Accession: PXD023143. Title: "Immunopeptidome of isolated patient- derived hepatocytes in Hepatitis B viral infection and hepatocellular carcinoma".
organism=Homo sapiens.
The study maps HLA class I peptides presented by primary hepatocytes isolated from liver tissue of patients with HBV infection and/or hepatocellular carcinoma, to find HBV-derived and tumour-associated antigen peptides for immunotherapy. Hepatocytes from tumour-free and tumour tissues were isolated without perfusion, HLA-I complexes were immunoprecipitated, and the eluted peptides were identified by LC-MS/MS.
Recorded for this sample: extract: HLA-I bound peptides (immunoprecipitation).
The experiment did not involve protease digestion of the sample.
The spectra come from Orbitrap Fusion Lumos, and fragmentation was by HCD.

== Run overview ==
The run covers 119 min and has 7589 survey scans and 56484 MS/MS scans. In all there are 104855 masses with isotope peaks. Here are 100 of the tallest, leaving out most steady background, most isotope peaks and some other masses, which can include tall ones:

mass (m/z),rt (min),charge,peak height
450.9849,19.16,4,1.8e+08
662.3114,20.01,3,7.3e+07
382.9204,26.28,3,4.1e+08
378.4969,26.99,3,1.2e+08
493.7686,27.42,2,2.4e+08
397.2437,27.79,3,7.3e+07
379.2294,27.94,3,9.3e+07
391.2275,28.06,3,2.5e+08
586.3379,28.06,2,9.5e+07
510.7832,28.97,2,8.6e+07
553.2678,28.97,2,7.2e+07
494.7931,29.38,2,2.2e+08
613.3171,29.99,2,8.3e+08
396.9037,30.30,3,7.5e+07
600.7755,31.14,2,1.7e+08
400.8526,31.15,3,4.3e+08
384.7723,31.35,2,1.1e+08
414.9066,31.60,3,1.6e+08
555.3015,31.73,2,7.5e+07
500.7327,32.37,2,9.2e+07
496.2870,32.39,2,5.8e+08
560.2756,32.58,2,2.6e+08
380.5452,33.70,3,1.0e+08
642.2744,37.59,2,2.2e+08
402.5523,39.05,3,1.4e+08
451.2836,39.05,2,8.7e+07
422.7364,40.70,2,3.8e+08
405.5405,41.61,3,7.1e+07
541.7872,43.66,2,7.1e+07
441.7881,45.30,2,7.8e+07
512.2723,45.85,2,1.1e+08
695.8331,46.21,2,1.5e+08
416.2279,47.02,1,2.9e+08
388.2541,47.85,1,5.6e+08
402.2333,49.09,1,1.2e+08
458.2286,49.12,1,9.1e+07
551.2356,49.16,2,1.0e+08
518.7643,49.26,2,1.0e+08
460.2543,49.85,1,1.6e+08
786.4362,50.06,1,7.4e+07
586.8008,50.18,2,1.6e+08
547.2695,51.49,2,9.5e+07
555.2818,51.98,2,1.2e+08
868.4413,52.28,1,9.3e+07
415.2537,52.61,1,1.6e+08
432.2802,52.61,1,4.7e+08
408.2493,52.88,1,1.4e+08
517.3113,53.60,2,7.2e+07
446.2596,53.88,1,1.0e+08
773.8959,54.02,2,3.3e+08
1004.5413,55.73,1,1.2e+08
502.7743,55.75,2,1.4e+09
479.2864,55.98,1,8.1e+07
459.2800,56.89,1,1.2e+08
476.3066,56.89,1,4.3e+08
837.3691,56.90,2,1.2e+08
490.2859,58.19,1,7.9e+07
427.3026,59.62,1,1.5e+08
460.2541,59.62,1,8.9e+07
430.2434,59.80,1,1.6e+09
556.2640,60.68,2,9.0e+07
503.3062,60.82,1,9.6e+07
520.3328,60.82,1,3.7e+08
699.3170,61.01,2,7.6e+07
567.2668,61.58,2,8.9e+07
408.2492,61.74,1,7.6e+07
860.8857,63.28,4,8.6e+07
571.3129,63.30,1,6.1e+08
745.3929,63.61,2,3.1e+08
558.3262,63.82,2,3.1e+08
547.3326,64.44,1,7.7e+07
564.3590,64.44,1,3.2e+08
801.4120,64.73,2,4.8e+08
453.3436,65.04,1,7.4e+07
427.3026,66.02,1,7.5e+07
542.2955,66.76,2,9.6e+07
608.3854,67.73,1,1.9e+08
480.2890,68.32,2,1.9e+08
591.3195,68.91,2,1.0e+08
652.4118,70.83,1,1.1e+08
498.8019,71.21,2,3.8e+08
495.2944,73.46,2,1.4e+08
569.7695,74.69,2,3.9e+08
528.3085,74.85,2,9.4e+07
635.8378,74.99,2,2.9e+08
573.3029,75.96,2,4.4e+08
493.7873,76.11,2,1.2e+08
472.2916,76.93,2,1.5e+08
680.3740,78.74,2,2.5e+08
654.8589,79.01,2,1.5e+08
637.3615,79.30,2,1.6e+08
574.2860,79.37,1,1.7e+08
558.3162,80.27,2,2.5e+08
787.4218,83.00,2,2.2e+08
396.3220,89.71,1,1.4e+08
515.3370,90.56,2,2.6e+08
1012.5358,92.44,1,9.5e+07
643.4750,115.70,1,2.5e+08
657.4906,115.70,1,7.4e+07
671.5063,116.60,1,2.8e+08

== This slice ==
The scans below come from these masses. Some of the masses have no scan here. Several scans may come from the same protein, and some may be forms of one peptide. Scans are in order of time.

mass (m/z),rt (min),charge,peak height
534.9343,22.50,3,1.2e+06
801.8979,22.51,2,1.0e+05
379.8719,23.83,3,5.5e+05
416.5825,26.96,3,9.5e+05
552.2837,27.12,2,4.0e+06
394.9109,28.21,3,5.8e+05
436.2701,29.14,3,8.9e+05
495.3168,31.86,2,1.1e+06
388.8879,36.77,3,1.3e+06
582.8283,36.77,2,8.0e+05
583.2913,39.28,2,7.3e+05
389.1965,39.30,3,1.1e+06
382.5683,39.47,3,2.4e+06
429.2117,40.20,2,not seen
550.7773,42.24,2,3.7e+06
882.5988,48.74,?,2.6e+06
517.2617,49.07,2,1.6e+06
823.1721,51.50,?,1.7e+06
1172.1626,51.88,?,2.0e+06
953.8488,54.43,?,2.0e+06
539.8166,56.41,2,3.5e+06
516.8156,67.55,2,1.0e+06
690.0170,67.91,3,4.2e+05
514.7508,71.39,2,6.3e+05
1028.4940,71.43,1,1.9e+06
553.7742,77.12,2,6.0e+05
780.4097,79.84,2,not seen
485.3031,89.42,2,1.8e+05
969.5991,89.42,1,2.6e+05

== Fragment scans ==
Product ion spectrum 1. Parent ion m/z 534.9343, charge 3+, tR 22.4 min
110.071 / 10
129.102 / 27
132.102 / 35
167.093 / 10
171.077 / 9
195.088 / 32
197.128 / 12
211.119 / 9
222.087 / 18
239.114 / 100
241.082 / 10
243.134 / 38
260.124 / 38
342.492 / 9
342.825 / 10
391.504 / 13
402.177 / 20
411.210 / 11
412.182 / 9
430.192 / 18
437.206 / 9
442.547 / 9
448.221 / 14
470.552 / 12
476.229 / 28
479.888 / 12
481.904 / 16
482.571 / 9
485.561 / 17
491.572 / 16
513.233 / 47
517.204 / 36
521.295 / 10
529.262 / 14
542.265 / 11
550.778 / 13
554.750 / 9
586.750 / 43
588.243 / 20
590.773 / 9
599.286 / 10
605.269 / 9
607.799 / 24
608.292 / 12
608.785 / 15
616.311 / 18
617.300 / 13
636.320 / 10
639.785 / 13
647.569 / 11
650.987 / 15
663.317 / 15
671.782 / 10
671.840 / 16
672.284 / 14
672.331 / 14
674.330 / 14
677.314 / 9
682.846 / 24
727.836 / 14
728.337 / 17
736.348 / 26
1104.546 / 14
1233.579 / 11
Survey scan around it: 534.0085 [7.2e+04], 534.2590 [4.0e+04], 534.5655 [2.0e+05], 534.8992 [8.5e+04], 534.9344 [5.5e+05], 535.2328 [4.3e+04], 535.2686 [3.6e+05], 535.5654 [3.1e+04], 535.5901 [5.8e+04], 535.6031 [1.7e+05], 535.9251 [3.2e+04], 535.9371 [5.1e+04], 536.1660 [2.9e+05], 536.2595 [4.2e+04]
Ion assignments: 132.102 [y1] | 682.846 [y11 2+] | 239.114 [b2] | 402.177 [b3] | 517.204 [b4] | 588.243 [b5] | 550.778 [b9 2+] | 607.799 [b10 2+] | 736.348 [b12 2+] | 243.134 [y2-H2O] | 674.330 [y11-NH3 2+] | 542.265 [b9-NH3 2+] | 599.286 [b10-NH3 2+] | 663.317 [b11-NH3 2+] | 727.836 [b12-NH3 2+] | 211.119 [a2] | 529.262 [parent-NH3 3+] | 110.071 [immonium H] | 728.337 [b12-NH3 2+ M+1]
Peptide candidates:
1. THYDAKKQQNQEL, probability 99%

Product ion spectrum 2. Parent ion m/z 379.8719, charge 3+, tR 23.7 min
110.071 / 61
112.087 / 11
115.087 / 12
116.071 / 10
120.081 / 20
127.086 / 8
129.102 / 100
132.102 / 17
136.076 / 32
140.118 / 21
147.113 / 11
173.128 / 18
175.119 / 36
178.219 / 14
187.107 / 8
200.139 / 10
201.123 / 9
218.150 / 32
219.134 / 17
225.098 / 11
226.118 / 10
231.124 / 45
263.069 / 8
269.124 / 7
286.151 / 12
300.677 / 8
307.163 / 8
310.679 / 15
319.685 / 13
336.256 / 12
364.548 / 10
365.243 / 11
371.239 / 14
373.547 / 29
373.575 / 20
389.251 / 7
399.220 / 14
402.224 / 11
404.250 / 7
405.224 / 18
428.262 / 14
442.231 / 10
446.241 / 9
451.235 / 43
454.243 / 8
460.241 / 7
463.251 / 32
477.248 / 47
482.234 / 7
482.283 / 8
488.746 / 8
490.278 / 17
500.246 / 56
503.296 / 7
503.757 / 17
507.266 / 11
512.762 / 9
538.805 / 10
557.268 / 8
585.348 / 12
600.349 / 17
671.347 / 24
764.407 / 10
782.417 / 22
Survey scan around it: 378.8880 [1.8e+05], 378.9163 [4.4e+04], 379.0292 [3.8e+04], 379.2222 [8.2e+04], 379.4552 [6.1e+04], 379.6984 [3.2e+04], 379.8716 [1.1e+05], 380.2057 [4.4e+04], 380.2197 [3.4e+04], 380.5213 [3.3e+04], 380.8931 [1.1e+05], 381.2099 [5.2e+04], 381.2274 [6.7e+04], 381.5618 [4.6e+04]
Ion assignments: 132.102 [y1] | 219.134 [y2] | 319.685 [y6 2+] | 286.151 [b2] | 500.246 [b4] | 557.268 [b5] | 782.417 [b7] | 460.241 [b8 2+] | 503.757 [b9 2+] | 201.123 [y2-H2O] | 310.679 [y6-H2O 2+] | 269.124 [b2-NH3] | 482.234 [b4-H2O] | 764.407 [b7-H2O] | 451.235 [b8-H2O 2+] | 110.071 [immonium H] | 112.087 [immonium R-NH3]
Peptide candidates:
1. ERVDGPKHSL, probability 99%

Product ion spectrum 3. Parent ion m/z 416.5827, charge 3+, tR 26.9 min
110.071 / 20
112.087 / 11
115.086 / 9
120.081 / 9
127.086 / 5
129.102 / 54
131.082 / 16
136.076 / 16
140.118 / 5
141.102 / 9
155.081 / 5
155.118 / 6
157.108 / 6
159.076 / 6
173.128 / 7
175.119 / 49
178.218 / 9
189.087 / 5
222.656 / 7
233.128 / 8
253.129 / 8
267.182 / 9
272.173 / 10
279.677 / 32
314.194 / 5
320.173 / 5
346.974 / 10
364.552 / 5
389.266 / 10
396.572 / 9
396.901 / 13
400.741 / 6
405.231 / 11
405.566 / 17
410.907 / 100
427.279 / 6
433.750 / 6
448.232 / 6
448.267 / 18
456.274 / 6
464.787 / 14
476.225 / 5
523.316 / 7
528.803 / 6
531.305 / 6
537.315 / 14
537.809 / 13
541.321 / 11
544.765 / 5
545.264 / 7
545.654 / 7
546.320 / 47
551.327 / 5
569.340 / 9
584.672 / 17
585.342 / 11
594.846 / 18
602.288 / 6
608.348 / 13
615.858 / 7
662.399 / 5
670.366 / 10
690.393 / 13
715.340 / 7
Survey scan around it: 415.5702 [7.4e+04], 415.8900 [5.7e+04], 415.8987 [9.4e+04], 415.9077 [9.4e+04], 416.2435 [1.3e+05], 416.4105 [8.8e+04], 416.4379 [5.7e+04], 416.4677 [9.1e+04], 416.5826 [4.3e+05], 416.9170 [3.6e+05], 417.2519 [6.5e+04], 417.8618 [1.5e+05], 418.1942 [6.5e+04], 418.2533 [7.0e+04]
Ion assignments: 175.119 [y1] | 222.656 [y3 2+] | 279.677 [y4 2+] | 400.741 [y6 2+] | 464.787 [y7 2+] | 546.320 [y8 2+] | 364.552 [y8 3+] | 320.173 [b2] | 448.267 [b3] | 690.393 [b5] | 537.315 [b8 2+] | 157.108 [y1-H2O] | 314.194 [y2-NH3] | 427.279 [y3-NH3] | 541.321 [y4-NH3] | 670.366 [y5-NH3] | 456.274 [y7-NH3 2+] | 537.809 [y8-NH3 2+] | 272.173 [b4-H2O 2+] | 528.803 [b8-NH3 2+] | 662.399 [a5] | 410.907 [parent-NH3 3+] | 112.087 [immonium R-NH3] | 136.076 [immonium Y]
Peptide candidates:
1. RYKIENIRR, probability 99%

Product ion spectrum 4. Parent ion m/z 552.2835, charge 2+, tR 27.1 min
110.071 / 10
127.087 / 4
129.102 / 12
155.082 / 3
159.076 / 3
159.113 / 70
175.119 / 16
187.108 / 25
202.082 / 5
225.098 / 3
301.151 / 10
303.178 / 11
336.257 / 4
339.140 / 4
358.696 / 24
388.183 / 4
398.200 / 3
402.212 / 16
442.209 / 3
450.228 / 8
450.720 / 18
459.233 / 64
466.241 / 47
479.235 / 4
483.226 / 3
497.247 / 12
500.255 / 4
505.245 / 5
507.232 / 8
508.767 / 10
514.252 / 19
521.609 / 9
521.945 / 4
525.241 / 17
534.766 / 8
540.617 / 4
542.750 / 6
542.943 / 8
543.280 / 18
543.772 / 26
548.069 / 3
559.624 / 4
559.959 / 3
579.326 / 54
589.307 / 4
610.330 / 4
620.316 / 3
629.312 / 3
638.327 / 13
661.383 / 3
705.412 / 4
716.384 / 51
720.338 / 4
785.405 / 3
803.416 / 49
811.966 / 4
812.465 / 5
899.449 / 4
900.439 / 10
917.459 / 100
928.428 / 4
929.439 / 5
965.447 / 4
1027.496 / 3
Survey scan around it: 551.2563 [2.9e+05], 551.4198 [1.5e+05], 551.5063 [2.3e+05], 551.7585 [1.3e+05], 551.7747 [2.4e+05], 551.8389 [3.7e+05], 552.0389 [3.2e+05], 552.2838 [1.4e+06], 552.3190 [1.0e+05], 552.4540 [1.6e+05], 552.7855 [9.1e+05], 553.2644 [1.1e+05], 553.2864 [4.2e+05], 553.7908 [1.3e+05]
Ion assignments: 175.119 [y1] | 303.178 [y2] | 466.241 [y3] | 579.326 [y4] | 716.384 [y5] | 358.696 [y5 2+] | 803.416 [y6] | 402.212 [y6 2+] | 917.459 [y7] | 459.233 [y7 2+] | 508.767 [y8 2+] | 187.108 [b2] | 301.151 [b3] | 388.183 [b4] | 525.241 [b5] | 638.327 [b6] | 929.439 [b8] | 785.405 [y6-H2O] | 899.449 [y7-H2O] | 900.439 [y7-NH3] | 450.228 [y7-H2O 2+] | 450.720 [y7-NH3 2+] | 500.255 [y8-NH3 2+] | 507.232 [b5-H2O] | 620.316 [b6-H2O] | 159.113 [a2] | 497.247 [a5] | 610.330 [a6] | 543.280 [parent-H2O 2+] | 543.772 [parent-NH3 2+] | 202.082 [int NS] | 225.098 [int SH] | 339.140 [int NSH] | 110.071 [immonium H]
Peptide candidates:
1. SVNSHIYQR, probability 99%

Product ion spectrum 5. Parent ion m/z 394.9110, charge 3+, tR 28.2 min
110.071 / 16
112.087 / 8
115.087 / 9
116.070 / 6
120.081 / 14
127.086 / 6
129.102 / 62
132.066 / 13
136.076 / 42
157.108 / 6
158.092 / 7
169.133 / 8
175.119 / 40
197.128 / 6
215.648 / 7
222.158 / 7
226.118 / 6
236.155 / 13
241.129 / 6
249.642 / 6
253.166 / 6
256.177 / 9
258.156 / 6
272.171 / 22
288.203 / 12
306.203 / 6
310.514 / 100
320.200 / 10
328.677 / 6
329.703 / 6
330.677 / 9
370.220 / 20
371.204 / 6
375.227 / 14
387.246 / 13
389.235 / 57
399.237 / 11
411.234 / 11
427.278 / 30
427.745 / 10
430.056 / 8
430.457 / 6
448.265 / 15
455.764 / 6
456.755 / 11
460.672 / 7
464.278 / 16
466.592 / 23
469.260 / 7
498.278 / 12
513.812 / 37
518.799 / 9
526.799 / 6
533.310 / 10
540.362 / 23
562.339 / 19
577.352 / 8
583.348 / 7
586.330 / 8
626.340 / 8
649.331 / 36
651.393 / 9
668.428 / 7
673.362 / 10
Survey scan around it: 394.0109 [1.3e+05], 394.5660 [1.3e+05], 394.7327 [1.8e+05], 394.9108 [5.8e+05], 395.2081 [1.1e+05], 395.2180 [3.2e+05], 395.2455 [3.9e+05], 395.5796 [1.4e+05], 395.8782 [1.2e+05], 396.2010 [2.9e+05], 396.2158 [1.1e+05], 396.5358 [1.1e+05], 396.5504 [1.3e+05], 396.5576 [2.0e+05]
Ion assignments: 175.119 [y1] | 288.203 [y2] | 464.278 [y7 2+] | 513.812 [y8 2+] | 256.177 [b2] | 370.220 [b3] | 498.278 [b4] | 249.642 [b4 2+] | 626.340 [b5] | 448.265 [b7 2+] | 157.108 [y1-H2O] | 158.092 [y1-NH3] | 427.278 [y3-NH3] | 540.362 [y4-NH3] | 455.764 [y7-NH3 2+] | 120.081 [b2-NH3 2+] | 241.129 [b4-NH3 2+] | 389.235 [parent-NH3 3+] | 112.087 [immonium R-NH3]
Peptide candidates:
1. RVNQQIRLR, probability 99%

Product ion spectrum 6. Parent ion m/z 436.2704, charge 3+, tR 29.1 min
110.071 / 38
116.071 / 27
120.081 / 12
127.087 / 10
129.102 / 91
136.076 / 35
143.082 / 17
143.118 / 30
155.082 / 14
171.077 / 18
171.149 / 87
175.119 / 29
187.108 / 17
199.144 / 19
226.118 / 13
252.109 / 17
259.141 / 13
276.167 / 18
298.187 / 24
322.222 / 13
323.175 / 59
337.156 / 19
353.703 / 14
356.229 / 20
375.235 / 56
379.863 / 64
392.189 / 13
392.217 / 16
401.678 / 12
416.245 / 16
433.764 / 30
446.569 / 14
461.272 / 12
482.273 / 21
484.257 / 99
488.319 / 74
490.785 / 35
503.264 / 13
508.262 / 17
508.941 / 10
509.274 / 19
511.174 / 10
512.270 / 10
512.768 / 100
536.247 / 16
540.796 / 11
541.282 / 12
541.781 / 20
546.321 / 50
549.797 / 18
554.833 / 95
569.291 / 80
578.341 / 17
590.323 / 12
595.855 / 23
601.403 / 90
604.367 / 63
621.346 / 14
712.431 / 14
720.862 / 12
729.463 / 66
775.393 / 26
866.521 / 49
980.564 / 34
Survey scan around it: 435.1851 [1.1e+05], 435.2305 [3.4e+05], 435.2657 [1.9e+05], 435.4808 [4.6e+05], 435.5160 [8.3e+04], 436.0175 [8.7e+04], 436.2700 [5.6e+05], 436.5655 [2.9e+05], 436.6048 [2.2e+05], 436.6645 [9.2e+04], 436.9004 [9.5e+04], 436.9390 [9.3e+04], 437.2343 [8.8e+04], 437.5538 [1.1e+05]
Ion assignments: 175.119 [y1] | 276.167 [y2] | 375.235 [y3] | 488.319 [y4] | 601.403 [y5] | 729.463 [y6] | 866.521 [y7] | 433.764 [y7 2+] | 980.564 [y8] | 490.785 [y8 2+] | 554.833 [y9 2+] | 604.367 [y10 2+] | 199.144 [b2] | 578.341 [b5] | 353.703 [b6 2+] | 259.141 [y2-NH3] | 712.431 [y6-NH3] | 356.229 [y6-H2O 2+] | 482.273 [y8-NH3 2+] | 546.321 [y9-NH3 2+] | 595.855 [y10-NH3 2+] | 171.149 [a2] | 252.109 [int NH] | 508.262 [int KNHQ] | 110.071 [immonium H]
Peptide candidates:
1. VVKNHQLIVTR, probability 99%

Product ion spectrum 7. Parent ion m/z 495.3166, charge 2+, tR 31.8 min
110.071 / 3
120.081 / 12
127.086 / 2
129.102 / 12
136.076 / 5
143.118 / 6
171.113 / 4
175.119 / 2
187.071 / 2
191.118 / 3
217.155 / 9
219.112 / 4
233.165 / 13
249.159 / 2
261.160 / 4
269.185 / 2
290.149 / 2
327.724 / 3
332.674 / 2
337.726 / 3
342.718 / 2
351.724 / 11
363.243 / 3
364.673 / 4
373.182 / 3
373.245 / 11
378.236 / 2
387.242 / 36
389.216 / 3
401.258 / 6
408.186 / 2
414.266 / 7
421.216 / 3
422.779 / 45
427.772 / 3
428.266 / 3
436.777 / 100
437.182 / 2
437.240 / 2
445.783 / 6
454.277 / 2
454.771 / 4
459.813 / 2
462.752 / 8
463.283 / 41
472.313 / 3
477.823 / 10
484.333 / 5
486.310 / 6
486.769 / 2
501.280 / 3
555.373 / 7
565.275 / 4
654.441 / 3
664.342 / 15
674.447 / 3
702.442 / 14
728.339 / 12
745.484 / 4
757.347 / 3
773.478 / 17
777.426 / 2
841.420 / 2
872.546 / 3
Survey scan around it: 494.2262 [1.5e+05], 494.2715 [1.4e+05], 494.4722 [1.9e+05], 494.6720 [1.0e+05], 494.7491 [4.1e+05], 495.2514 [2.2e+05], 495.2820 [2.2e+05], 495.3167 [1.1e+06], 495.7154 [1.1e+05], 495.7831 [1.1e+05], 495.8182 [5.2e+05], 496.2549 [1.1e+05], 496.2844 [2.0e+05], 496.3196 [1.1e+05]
Ion assignments: 217.155 [y2] | 484.333 [b4] | 555.373 [b5] | 702.442 [b6] | 351.724 [b6 2+] | 773.478 [b7] | 387.242 [b7 2+] | 872.546 [b8] | 436.777 [b8 2+] | 269.185 [b5-H2O 2+] | 342.718 [b6-H2O 2+] | 378.236 [b7-H2O 2+] | 427.772 [b8-H2O 2+] | 428.266 [b8-NH3 2+] | 674.447 [a6] | 745.484 [a7] | 486.310 [parent-H2O 2+] | 143.118 [int AV-CO] | 171.113 [int AV] | 191.118 [int AF-CO] | 219.112 [int AF] | 290.149 [int AFA] | 389.216 [int AFAV] | 120.081 [immonium F]
Peptide candidates:
1. RAKKAFAVV, probability 99%

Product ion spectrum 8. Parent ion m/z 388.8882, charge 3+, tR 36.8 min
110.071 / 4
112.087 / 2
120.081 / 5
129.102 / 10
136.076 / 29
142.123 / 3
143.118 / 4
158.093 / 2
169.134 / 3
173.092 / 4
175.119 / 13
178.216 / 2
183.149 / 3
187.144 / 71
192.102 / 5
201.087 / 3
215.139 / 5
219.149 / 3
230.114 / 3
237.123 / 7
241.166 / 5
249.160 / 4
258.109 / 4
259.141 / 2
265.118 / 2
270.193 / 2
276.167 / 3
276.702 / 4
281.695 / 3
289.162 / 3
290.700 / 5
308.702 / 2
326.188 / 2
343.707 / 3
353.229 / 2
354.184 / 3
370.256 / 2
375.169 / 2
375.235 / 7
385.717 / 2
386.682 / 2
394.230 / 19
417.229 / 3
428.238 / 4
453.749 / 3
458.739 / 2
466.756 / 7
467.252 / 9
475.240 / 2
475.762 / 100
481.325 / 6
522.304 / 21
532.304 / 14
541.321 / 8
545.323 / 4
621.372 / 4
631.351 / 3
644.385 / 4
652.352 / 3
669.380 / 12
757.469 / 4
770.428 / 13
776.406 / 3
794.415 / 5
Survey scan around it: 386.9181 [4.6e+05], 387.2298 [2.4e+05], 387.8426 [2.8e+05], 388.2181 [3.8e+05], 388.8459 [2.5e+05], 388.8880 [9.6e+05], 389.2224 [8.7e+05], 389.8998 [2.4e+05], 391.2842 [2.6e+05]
Ion assignments: 175.119 [y1] | 289.162 [y2] | 343.707 [y5 2+] | 394.230 [y6 2+] | 475.762 [y7 2+] | 532.304 [y8 2+] | 215.139 [b2] | 158.093 [y1-NH3] | 428.238 [y3-NH3] | 541.321 [y4-NH3] | 669.380 [y5-NH3] | 770.428 [y6-NH3] | 385.717 [y6-NH3 2+] | 466.756 [y7-H2O 2+] | 467.252 [y7-NH3 2+] | 187.144 [a2] | 230.114 [int TQ] | 237.123 [int YT-CO] | 265.118 [int YT] | 112.087 [immonium R-NH3] | 136.076 [immonium Y]
Peptide candidates:
1. TLYTQIRNR, probability 99%
Likely also present: RLM[+15.9949]KVFVTR (3+), giving 270.193 [b2] | 276.167 [y2] | 375.235 [y3] | 417.229 [b3] | 522.304 [y4] | 545.323 [b4] | 621.372 [y5]

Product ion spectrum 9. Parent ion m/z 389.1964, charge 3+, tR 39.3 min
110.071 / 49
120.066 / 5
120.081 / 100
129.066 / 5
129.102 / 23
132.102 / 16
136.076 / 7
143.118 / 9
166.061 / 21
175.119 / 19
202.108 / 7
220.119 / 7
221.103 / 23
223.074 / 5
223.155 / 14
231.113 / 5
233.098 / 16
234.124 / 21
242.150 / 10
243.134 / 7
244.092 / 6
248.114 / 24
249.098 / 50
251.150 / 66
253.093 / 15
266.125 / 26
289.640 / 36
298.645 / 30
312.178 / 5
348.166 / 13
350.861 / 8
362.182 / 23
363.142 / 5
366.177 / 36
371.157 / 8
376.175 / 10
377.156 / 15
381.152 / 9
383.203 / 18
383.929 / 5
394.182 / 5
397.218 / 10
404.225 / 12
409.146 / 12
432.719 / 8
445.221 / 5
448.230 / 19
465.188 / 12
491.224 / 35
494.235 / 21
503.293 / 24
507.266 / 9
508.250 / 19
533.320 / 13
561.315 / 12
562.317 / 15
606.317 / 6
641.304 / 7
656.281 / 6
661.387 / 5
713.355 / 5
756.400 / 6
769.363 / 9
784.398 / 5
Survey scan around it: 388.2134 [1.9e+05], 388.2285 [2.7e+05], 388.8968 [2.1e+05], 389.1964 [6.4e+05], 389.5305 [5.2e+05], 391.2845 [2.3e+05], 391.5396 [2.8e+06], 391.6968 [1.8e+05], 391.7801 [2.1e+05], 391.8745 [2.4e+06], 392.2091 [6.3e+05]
Ion assignments: 132.102 [y1] | 397.218 [y3] | 251.150 [b2] | 366.177 [b3] | 494.235 [b4] | 641.304 [b5] | 769.363 [b6] | 242.150 [y2-H2O] | 243.134 [y2-NH3] | 507.266 [y4-H2O] | 508.250 [y4-NH3] | 348.166 [b3-H2O] | 376.175 [b6-H2O 2+] | 223.155 [a2] | 381.152 [int HDQ] | 394.182 [int QHQ] | 110.071 [immonium H] | 120.081 [immonium F]
Peptide candidates:
1. LHDQFQHQL, probability 99%

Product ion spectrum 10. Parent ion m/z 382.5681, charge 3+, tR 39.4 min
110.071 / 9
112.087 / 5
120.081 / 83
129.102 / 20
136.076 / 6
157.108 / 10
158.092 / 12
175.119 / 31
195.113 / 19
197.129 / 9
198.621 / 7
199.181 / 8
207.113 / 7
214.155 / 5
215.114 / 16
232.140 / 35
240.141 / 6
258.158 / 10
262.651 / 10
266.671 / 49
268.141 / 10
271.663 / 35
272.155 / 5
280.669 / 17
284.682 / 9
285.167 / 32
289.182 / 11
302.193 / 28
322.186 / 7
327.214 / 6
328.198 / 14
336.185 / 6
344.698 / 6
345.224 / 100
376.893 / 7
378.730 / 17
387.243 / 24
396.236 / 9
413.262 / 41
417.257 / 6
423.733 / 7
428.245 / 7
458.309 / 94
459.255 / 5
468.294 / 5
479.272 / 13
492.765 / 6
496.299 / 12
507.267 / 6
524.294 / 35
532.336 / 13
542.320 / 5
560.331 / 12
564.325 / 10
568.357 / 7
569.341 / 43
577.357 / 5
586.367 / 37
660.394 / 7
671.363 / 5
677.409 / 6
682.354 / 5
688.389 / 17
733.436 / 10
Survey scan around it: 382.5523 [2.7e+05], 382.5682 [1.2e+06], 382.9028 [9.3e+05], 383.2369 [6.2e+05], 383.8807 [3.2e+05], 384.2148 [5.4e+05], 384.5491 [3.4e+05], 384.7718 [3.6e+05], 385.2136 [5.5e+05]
Ion assignments: 175.119 [y1] | 232.140 [y2] | 345.224 [y3] | 458.309 [y4] | 586.367 [y5] | 733.436 [y6] | 285.167 [b2] | 413.262 [b3] | 560.331 [b4] | 280.669 [b4 2+] | 688.389 [b5] | 344.698 [b5 2+] | 157.108 [y1-H2O] | 158.092 [y1-NH3] | 215.114 [y2-NH3] | 327.214 [y3-H2O] | 328.198 [y3-NH3] | 569.341 [y5-NH3] | 268.141 [b2-NH3] | 396.236 [b3-NH3] | 198.621 [b3-NH3 2+] | 542.320 [b4-H2O] | 271.663 [b4-H2O 2+] | 272.155 [b4-NH3 2+] | 671.363 [b5-NH3] | 336.185 [b5-NH3 2+] | 532.336 [a4] | 660.394 [a5] | 376.893 [parent-NH3 3+] | 112.087 [immonium R-NH3] | 120.081 [immonium F]
Peptide candidates:
1. RQKFQILGR, probability 99%

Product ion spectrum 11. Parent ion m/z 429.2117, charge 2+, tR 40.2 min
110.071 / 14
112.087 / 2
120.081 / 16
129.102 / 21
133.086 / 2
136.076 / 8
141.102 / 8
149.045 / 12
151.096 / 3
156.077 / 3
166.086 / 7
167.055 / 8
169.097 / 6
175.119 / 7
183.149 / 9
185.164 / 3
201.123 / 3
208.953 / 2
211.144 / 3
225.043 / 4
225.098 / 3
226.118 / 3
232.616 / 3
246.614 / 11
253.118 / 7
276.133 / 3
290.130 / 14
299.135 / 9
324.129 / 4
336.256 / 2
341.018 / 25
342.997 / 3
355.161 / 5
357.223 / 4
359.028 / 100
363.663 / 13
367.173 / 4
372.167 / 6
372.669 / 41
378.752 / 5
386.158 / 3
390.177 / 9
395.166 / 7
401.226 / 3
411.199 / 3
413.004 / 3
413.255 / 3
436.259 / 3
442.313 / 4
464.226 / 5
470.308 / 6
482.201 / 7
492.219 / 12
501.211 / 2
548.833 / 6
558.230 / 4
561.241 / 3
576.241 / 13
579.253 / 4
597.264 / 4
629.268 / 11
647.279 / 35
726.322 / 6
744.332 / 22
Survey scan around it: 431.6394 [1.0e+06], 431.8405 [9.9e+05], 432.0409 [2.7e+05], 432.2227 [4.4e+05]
Ion assignments: 166.086 [y1] | 253.118 [y2] | 390.177 [y3] | 576.241 [y5] | 647.279 [y6] | 744.332 [y7] | 372.669 [y7 2+] | 211.144 [b2] | 372.167 [y3-H2O] | 501.211 [y4-H2O] | 558.230 [y5-H2O] | 629.268 [y6-H2O] | 726.322 [y7-H2O] | 363.663 [y7-H2O 2+] | 183.149 [a2] | 226.118 [int PAG] | 324.129 [int GEH] | 355.161 [int PAGE] | 395.166 [int AGEH] | 492.219 [int PAGEH] | 579.253 [int PAGEHS] | 110.071 [immonium H] | 120.081 [immonium F]
Peptide candidates:
1. LPAGEHSF, probability 95%

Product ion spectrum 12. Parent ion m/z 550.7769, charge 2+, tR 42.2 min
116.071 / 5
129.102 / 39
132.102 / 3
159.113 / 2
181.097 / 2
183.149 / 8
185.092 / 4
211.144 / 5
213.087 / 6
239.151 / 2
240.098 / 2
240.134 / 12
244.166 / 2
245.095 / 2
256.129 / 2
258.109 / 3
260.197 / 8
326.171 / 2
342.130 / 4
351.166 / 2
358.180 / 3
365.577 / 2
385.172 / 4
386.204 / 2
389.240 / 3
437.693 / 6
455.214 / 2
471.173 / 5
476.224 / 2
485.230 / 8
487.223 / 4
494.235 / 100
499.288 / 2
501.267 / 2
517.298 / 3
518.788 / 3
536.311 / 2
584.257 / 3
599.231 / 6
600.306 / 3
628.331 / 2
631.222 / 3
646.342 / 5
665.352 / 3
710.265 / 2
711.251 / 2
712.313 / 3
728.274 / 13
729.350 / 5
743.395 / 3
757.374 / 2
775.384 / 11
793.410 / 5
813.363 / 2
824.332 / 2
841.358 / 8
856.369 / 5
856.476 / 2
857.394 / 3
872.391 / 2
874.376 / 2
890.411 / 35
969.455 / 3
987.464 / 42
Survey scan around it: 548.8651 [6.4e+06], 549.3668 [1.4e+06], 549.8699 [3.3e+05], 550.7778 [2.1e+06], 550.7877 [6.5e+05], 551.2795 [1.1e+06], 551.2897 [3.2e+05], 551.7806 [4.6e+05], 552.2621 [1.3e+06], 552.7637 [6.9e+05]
Ion assignments: 132.102 [y1] | 260.197 [y2] | 389.240 [y3] | 517.298 [y4] | 646.342 [y5] | 775.384 [y6] | 890.411 [y7] | 987.464 [y8] | 494.235 [y8 2+] | 211.144 [b2] | 326.171 [b3] | 455.214 [b4] | 584.257 [b5] | 712.313 [b6] | 841.358 [b7] | 969.455 [b8] | 485.230 [b8 2+] | 499.288 [y4-H2O] | 628.331 [y5-H2O] | 757.374 [y6-H2O] | 824.332 [b7-NH3] | 476.224 [b8-H2O 2+] | 183.149 [a2] | 813.363 [a7] | 185.092 [int PD-CO] | 213.087 [int PD] | 240.098 [int EQ-H2O] | 258.109 [int EQ] | 342.130 [int PDE] | 386.204 [int QEK] | 471.173 [int PDEE] | 599.231 [int PDEEQ] | 728.274 [int PDEEQE]
Peptide candidates:
1. LPDEEQEKL, probability 99%

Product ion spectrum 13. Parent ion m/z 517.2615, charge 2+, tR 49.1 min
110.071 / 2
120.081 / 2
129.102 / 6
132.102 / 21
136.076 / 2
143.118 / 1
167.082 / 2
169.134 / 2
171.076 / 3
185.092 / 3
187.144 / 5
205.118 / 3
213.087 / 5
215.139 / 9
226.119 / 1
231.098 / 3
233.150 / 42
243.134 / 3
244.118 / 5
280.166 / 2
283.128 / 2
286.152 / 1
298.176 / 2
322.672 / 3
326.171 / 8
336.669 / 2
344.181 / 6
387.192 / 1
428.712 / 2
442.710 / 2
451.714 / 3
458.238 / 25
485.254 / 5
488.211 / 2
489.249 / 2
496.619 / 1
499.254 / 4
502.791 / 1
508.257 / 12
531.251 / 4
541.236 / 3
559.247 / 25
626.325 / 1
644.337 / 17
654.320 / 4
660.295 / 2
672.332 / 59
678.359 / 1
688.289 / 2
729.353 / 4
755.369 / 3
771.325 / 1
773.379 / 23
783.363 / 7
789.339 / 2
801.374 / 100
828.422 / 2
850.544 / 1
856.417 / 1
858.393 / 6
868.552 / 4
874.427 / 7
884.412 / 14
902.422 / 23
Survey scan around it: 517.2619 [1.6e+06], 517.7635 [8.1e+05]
Ion assignments: 132.102 [y1] | 233.150 [y2] | 286.152 [b2] | 488.211 [b4] | 559.247 [b5] | 672.332 [b6] | 336.669 [b6 2+] | 801.374 [b7] | 902.422 [b8] | 451.714 [b8 2+] | 215.139 [y2-H2O] | 344.181 [y3-H2O] | 541.236 [b5-H2O] | 654.320 [b6-H2O] | 783.363 [b7-H2O] | 884.412 [b8-H2O] | 442.710 [b8-H2O 2+] | 531.251 [a5] | 644.337 [a6] | 773.379 [a7] | 874.427 [a8] | 508.257 [parent-H2O 2+] | 213.087 [int ET-H2O] | 231.098 [int ET] | 243.134 [int LE]
Peptide candidates:
1. ERDSALETL, probability 99%

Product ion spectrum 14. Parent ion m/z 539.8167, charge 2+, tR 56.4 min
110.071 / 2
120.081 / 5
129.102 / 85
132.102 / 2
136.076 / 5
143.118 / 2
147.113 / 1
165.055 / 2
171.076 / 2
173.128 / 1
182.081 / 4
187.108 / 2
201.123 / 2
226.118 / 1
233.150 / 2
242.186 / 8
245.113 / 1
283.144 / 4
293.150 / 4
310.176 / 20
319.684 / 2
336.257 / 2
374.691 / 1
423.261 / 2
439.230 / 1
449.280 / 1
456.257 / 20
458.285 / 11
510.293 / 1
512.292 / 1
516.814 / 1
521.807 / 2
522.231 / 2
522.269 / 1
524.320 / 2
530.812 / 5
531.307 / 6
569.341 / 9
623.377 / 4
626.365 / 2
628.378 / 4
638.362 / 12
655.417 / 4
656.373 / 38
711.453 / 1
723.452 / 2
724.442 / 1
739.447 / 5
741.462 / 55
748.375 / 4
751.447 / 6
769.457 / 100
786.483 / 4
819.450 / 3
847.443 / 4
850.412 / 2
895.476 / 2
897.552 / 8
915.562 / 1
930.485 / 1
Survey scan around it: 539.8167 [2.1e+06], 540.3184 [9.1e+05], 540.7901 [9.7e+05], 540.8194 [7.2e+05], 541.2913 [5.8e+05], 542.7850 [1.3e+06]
Ion assignments: 182.081 [y1] | 310.176 [y2] | 423.261 [y3] | 510.293 [y4] | 623.377 [y5] | 456.257 [b4] | 569.341 [b5] | 656.373 [b6] | 769.457 [b7] | 897.552 [b8] | 449.280 [b8 2+] | 293.150 [y2-NH3] | 439.230 [b4-NH3] | 638.362 [b6-H2O] | 319.684 [b6-H2O 2+] | 751.447 [b7-H2O] | 628.378 [a6] | 741.462 [a7] | 530.812 [parent-H2O 2+] | 531.307 [parent-NH3 2+] | 173.128 [int LS-CO] | 201.123 [int LS] | 242.186 [int LK] | 136.076 [immonium Y]
Peptide candidates:
1. RALDLSLKY, probability 99%

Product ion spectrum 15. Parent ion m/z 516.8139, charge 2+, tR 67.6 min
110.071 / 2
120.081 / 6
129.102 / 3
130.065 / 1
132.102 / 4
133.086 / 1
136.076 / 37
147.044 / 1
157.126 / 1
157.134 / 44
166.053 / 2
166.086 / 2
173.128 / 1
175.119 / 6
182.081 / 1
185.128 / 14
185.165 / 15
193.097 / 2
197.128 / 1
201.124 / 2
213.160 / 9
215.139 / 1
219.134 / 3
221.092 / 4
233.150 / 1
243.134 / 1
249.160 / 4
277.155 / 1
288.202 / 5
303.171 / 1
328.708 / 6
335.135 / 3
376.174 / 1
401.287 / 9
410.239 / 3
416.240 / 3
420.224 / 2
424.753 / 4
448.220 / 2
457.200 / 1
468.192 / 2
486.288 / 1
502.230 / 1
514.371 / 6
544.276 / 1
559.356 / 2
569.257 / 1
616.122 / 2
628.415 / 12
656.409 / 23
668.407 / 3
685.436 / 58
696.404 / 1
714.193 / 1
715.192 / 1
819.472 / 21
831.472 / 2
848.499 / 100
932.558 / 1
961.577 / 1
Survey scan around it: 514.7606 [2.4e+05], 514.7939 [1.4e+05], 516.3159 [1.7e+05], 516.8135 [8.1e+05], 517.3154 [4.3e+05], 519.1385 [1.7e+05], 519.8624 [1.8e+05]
Ion assignments: 175.119 [y1] | 288.202 [y2] | 401.287 [y3] | 514.371 [y4] | 628.415 [y5] | 685.436 [y6] | 848.499 [y7] | 424.753 [y7 2+] | 961.577 [y8] | 185.128 [b2] | 668.407 [y6-NH3] | 831.472 [y7-NH3] | 416.240 [y7-NH3 2+] | 502.230 [b5-NH3] | 157.134 [a2] | 193.097 [int YG-CO] | 221.092 [int YG] | 249.160 [int LY-CO] | 277.155 [int LY] | 335.135 [int YGN] | 448.220 [int LYGN] | 136.076 [immonium Y]
Peptide candidates:
1. ALYGNLILR, probability 99%
Likely also present: VIYPARISL (2+), giving 132.102 [y1] | 213.160 [b2] | 219.134 [y2] | 559.356 [y5] | 656.409 [y6] | 819.472 [y7] | 932.558 [y8]

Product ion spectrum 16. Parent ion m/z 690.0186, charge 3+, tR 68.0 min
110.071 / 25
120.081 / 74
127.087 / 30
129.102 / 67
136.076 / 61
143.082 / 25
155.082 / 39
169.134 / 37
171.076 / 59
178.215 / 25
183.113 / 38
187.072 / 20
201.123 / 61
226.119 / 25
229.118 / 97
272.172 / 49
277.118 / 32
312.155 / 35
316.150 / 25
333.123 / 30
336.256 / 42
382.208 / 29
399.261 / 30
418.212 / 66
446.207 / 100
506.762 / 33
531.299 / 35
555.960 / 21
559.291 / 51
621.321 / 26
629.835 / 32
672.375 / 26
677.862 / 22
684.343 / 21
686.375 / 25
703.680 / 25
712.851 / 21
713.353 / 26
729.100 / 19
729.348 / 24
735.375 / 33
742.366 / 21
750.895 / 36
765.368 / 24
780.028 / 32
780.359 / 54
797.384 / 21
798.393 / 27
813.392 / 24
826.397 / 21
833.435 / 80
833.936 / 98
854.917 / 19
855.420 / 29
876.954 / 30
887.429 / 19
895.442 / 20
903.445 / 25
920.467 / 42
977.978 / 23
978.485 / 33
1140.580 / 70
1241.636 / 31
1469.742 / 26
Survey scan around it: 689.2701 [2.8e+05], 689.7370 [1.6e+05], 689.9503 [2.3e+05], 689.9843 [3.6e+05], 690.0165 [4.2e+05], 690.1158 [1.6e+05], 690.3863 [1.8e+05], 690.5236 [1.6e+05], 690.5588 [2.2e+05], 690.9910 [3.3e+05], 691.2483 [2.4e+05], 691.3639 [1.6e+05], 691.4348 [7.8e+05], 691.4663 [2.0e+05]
Ion assignments: 887.429 [y8] | 1140.580 [y10] | 1241.636 [y11] | 621.321 [y11 2+] | 677.862 [y12 2+] | 1469.742 [y13] | 735.375 [y13 2+] | 833.435 [y15 2+] | 876.954 [y16 2+] | 920.467 [y17 2+] | 977.978 [y18 2+] | 229.118 [b2] | 316.150 [b3] | 277.118 [y2-H2O] | 201.123 [a2] | 684.343 [parent-NH3 3+] | 312.155 [int PVD] | 110.071 [immonium H] | 120.081 [immonium F] | 833.936 [y15 2+ M+1] | 978.485 [y18 2+ M+1]
Peptide candidates:
1. LDSSPVDLTPRPGSHTIEF, probability 99%

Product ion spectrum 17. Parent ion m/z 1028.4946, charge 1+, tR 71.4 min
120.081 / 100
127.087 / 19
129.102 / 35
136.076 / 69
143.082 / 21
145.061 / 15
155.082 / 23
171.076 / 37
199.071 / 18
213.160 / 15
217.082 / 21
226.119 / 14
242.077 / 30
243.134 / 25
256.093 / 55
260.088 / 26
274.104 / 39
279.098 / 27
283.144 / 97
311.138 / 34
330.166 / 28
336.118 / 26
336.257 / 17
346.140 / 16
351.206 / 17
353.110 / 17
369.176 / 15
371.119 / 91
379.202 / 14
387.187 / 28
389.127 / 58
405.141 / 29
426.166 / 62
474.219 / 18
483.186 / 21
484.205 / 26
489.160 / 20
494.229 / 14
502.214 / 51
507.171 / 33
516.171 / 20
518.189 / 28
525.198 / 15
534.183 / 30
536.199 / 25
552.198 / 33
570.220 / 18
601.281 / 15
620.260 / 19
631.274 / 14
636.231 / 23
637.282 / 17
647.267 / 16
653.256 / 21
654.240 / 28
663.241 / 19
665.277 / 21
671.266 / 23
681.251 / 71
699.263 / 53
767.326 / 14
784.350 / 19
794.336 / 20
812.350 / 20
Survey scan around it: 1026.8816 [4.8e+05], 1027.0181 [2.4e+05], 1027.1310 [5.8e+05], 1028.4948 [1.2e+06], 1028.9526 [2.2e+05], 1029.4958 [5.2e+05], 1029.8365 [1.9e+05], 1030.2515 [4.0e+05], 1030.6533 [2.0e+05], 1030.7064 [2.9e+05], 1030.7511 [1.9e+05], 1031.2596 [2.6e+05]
Ion assignments: 311.138 [b2] | 426.166 [b3] | 483.186 [b4] | 570.220 [b5] | 699.263 [b6] | 812.350 [b7] | 681.251 [b6-H2O] | 794.336 [b7-H2O] | 283.144 [a2] | 671.266 [a6] | 784.350 [a7] | 242.077 [int DGS-H2O] | 256.093 [int GSE-H2O] | 260.088 [int DGS] | 274.104 [int GSE] | 330.166 [int SEI] | 336.118 [int YDG] | 387.187 [int GSEI] | 389.127 [int DGSE] | 120.081 [immonium F] | 136.076 [immonium Y]
Peptide candidates:
1. FYDGSEIVV, probability 98%

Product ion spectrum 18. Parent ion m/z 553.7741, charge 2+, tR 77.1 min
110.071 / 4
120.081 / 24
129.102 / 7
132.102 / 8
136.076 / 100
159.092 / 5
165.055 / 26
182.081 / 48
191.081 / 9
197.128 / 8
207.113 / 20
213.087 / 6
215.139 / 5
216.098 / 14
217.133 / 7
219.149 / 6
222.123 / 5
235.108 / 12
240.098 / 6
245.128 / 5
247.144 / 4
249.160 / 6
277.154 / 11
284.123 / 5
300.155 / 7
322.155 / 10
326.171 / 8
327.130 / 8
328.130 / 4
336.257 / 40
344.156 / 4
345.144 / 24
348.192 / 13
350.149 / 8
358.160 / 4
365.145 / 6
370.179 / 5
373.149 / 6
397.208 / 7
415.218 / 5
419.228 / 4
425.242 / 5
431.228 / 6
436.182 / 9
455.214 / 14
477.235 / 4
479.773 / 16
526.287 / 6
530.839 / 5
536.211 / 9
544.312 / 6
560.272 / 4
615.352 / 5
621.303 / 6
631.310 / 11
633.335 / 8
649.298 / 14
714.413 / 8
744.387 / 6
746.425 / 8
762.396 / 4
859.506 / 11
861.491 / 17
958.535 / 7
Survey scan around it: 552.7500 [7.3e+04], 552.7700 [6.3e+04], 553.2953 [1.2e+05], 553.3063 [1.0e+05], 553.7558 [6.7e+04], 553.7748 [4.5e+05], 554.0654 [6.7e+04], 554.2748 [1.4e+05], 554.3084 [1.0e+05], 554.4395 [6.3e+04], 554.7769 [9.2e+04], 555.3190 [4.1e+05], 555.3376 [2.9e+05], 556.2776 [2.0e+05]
Ion assignments: 182.081 [y1] | 345.144 [y2] | 235.108 [b2] | 348.192 [b3] | 419.228 [b4] | 762.396 [b7] | 631.310 [b6-H2O] | 744.387 [b7-H2O] | 207.113 [a2] | 415.218 [int LAET] | 477.235 [int YLAE] | 136.076 [immonium Y]
Peptide candidates:
1. AYLAETLYY, probability 99%

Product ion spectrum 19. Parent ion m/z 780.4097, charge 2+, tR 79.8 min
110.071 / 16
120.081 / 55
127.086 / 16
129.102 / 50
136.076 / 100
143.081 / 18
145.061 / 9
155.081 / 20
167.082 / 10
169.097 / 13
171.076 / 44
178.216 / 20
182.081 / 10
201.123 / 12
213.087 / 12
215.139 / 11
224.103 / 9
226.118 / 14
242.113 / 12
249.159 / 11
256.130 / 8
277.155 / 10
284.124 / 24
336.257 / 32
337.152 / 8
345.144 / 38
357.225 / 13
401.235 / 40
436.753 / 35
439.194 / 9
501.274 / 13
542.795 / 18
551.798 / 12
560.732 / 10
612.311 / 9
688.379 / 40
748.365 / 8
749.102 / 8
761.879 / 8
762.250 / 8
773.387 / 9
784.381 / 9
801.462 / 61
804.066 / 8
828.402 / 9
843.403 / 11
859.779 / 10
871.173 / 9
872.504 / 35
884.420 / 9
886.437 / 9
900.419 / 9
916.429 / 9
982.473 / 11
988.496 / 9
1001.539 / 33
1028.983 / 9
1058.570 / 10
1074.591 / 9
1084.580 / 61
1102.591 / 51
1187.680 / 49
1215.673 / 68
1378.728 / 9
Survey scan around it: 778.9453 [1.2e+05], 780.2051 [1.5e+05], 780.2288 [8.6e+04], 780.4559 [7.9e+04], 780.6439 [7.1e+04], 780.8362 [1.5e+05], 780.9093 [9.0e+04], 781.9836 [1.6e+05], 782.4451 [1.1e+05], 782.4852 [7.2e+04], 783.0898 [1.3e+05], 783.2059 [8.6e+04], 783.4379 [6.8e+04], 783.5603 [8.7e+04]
Relative to scan 18, this peptide measures about 453.27 Da heavier. The peaks in common include scan 18's y1 and y2. Shifted by that mass: that scan's b2 to 688.379 (b6 here), b3 to 801.462 (b7 here), b4 to 872.504 (b8 here), b7 to 1215.673 (b11 here).
Ion assignments: 182.081 [y1] | 345.144 [y2] | 357.225 [b3] | 688.379 [b6] | 801.462 [b7] | 401.235 [b7 2+] | 872.504 [b8] | 436.753 [b8 2+] | 1001.539 [b9] | 501.274 [b9 2+] | 1102.591 [b10] | 551.798 [b10 2+] | 1215.673 [b11] | 1378.728 [b12] | 1084.580 [b10-H2O] | 542.795 [b10-H2O 2+] | 1074.591 [a10] | 1187.680 [a11] | 169.097 [int PA] | 201.123 [int SI] | 215.139 [int TL] | 249.159 [int YL-CO] | 277.155 [int YL] | 136.076 [immonium Y]
Peptide candidates:
1. RSIPAYLAETLYY, probability 99%

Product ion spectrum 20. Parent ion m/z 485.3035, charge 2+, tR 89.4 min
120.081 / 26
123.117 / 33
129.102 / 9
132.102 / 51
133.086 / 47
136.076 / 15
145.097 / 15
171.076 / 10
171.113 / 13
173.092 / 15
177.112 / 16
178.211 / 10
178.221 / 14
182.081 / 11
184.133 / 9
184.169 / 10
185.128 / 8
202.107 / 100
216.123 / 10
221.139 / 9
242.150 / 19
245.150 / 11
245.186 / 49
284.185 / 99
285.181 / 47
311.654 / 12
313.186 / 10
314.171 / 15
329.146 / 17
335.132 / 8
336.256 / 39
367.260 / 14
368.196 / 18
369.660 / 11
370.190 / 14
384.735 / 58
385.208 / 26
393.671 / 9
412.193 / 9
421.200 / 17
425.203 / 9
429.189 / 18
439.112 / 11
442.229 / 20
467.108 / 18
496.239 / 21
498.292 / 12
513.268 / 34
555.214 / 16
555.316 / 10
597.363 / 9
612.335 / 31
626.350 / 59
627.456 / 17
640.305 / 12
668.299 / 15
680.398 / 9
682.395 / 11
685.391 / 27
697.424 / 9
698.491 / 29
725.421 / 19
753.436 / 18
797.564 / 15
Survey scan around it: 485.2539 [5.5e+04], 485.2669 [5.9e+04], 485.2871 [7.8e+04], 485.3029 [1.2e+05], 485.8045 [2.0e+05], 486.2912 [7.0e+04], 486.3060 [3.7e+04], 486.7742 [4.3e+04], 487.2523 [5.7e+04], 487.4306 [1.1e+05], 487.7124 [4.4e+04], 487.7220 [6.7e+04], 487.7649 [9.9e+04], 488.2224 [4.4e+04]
Ion assignments: 132.102 [y1] | 245.186 [y2] | 242.150 [b2] | 313.186 [b3] | 442.229 [b4] | 555.316 [b5] | 626.350 [b6] | 725.421 [b7] | 425.203 [b4-NH3] | 697.424 [a7]
Peptide candidates:
1. IQAELAVIL, probability 98%

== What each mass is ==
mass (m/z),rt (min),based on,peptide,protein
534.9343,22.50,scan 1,THYDAKKQQNQEL,NUMA1
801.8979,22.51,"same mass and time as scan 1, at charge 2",THYDAKKQQNQEL,NUMA1
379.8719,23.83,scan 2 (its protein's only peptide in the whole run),ERVDGPKHSL,RRAGA (rests on one peptide)
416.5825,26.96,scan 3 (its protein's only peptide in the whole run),RYKIENIRR,UCHL5 (rests on one peptide)
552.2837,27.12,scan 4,SVNSHIYQR,SAMD9L
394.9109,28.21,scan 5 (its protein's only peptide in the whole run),RVNQQIRLR,CCDC15 (rests on one peptide)
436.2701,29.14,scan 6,VVKNHQLIVTR,ITIH3
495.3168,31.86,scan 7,RAKKAFAVV,FUOM
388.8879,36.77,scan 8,TLYTQIRNR,GPS1
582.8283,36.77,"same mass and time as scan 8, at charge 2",TLYTQIRNR,GPS1
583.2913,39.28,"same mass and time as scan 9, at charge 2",LHDQFQHQL,VPS11
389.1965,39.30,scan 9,LHDQFQHQL,VPS11
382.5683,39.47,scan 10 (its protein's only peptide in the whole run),RQKFQILGR,NOP14 (rests on one peptide)
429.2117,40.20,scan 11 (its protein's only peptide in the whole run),LPAGEHSF,ARRDC1 (rests on one peptide)
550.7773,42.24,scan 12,LPDEEQEKL,LAS1L
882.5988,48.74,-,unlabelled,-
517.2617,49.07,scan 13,ERDSALETL,NUMA1
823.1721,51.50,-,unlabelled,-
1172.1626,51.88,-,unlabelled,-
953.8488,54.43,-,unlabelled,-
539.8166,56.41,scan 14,RALDLSLKY,ITIH3
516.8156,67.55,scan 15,ALYGNLILR,FUOM
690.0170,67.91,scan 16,LDSSPVDLTPRPGSHTIEF,PRKAA1
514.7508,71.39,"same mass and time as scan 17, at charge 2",FYDGSEIVV,ITIH3
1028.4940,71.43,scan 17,FYDGSEIVV,ITIH3
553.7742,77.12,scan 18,AYLAETLYY,ANXA5
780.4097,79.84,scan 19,RSIPAYLAETLYY,ANXA5
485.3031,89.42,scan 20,IQAELAVIL,NUMA1
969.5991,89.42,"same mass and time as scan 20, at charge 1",IQAELAVIL,NUMA1

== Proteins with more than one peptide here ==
- Scans 1, 13 and 20: 3 peptides of Nuclear mitotic apparatus protein 1 (NUMA1, Q14980). These scans cover residues 123-131, 1159-1167 and 1619-1631 of its 2115 residues.
- Scans 6, 14 and 17: 3 peptides of Inter-alpha-trypsin inhibitor heavy chain H3 (ITIH3, Q06033). These scans cover residues 495-503, 584-592 and 838-848 of its 890 residues.
- Scans 7 and 15: 2 peptides of Fucose mutarotase (FUOM, A2VDF0). These scans cover residues 122-130 and 136-144 of its 154 residues.
- Scans 18 and 19: 2 peptides of Annexin A5 (ANXA5, P08758). These scans cover residues 245-257 of its 320 residues.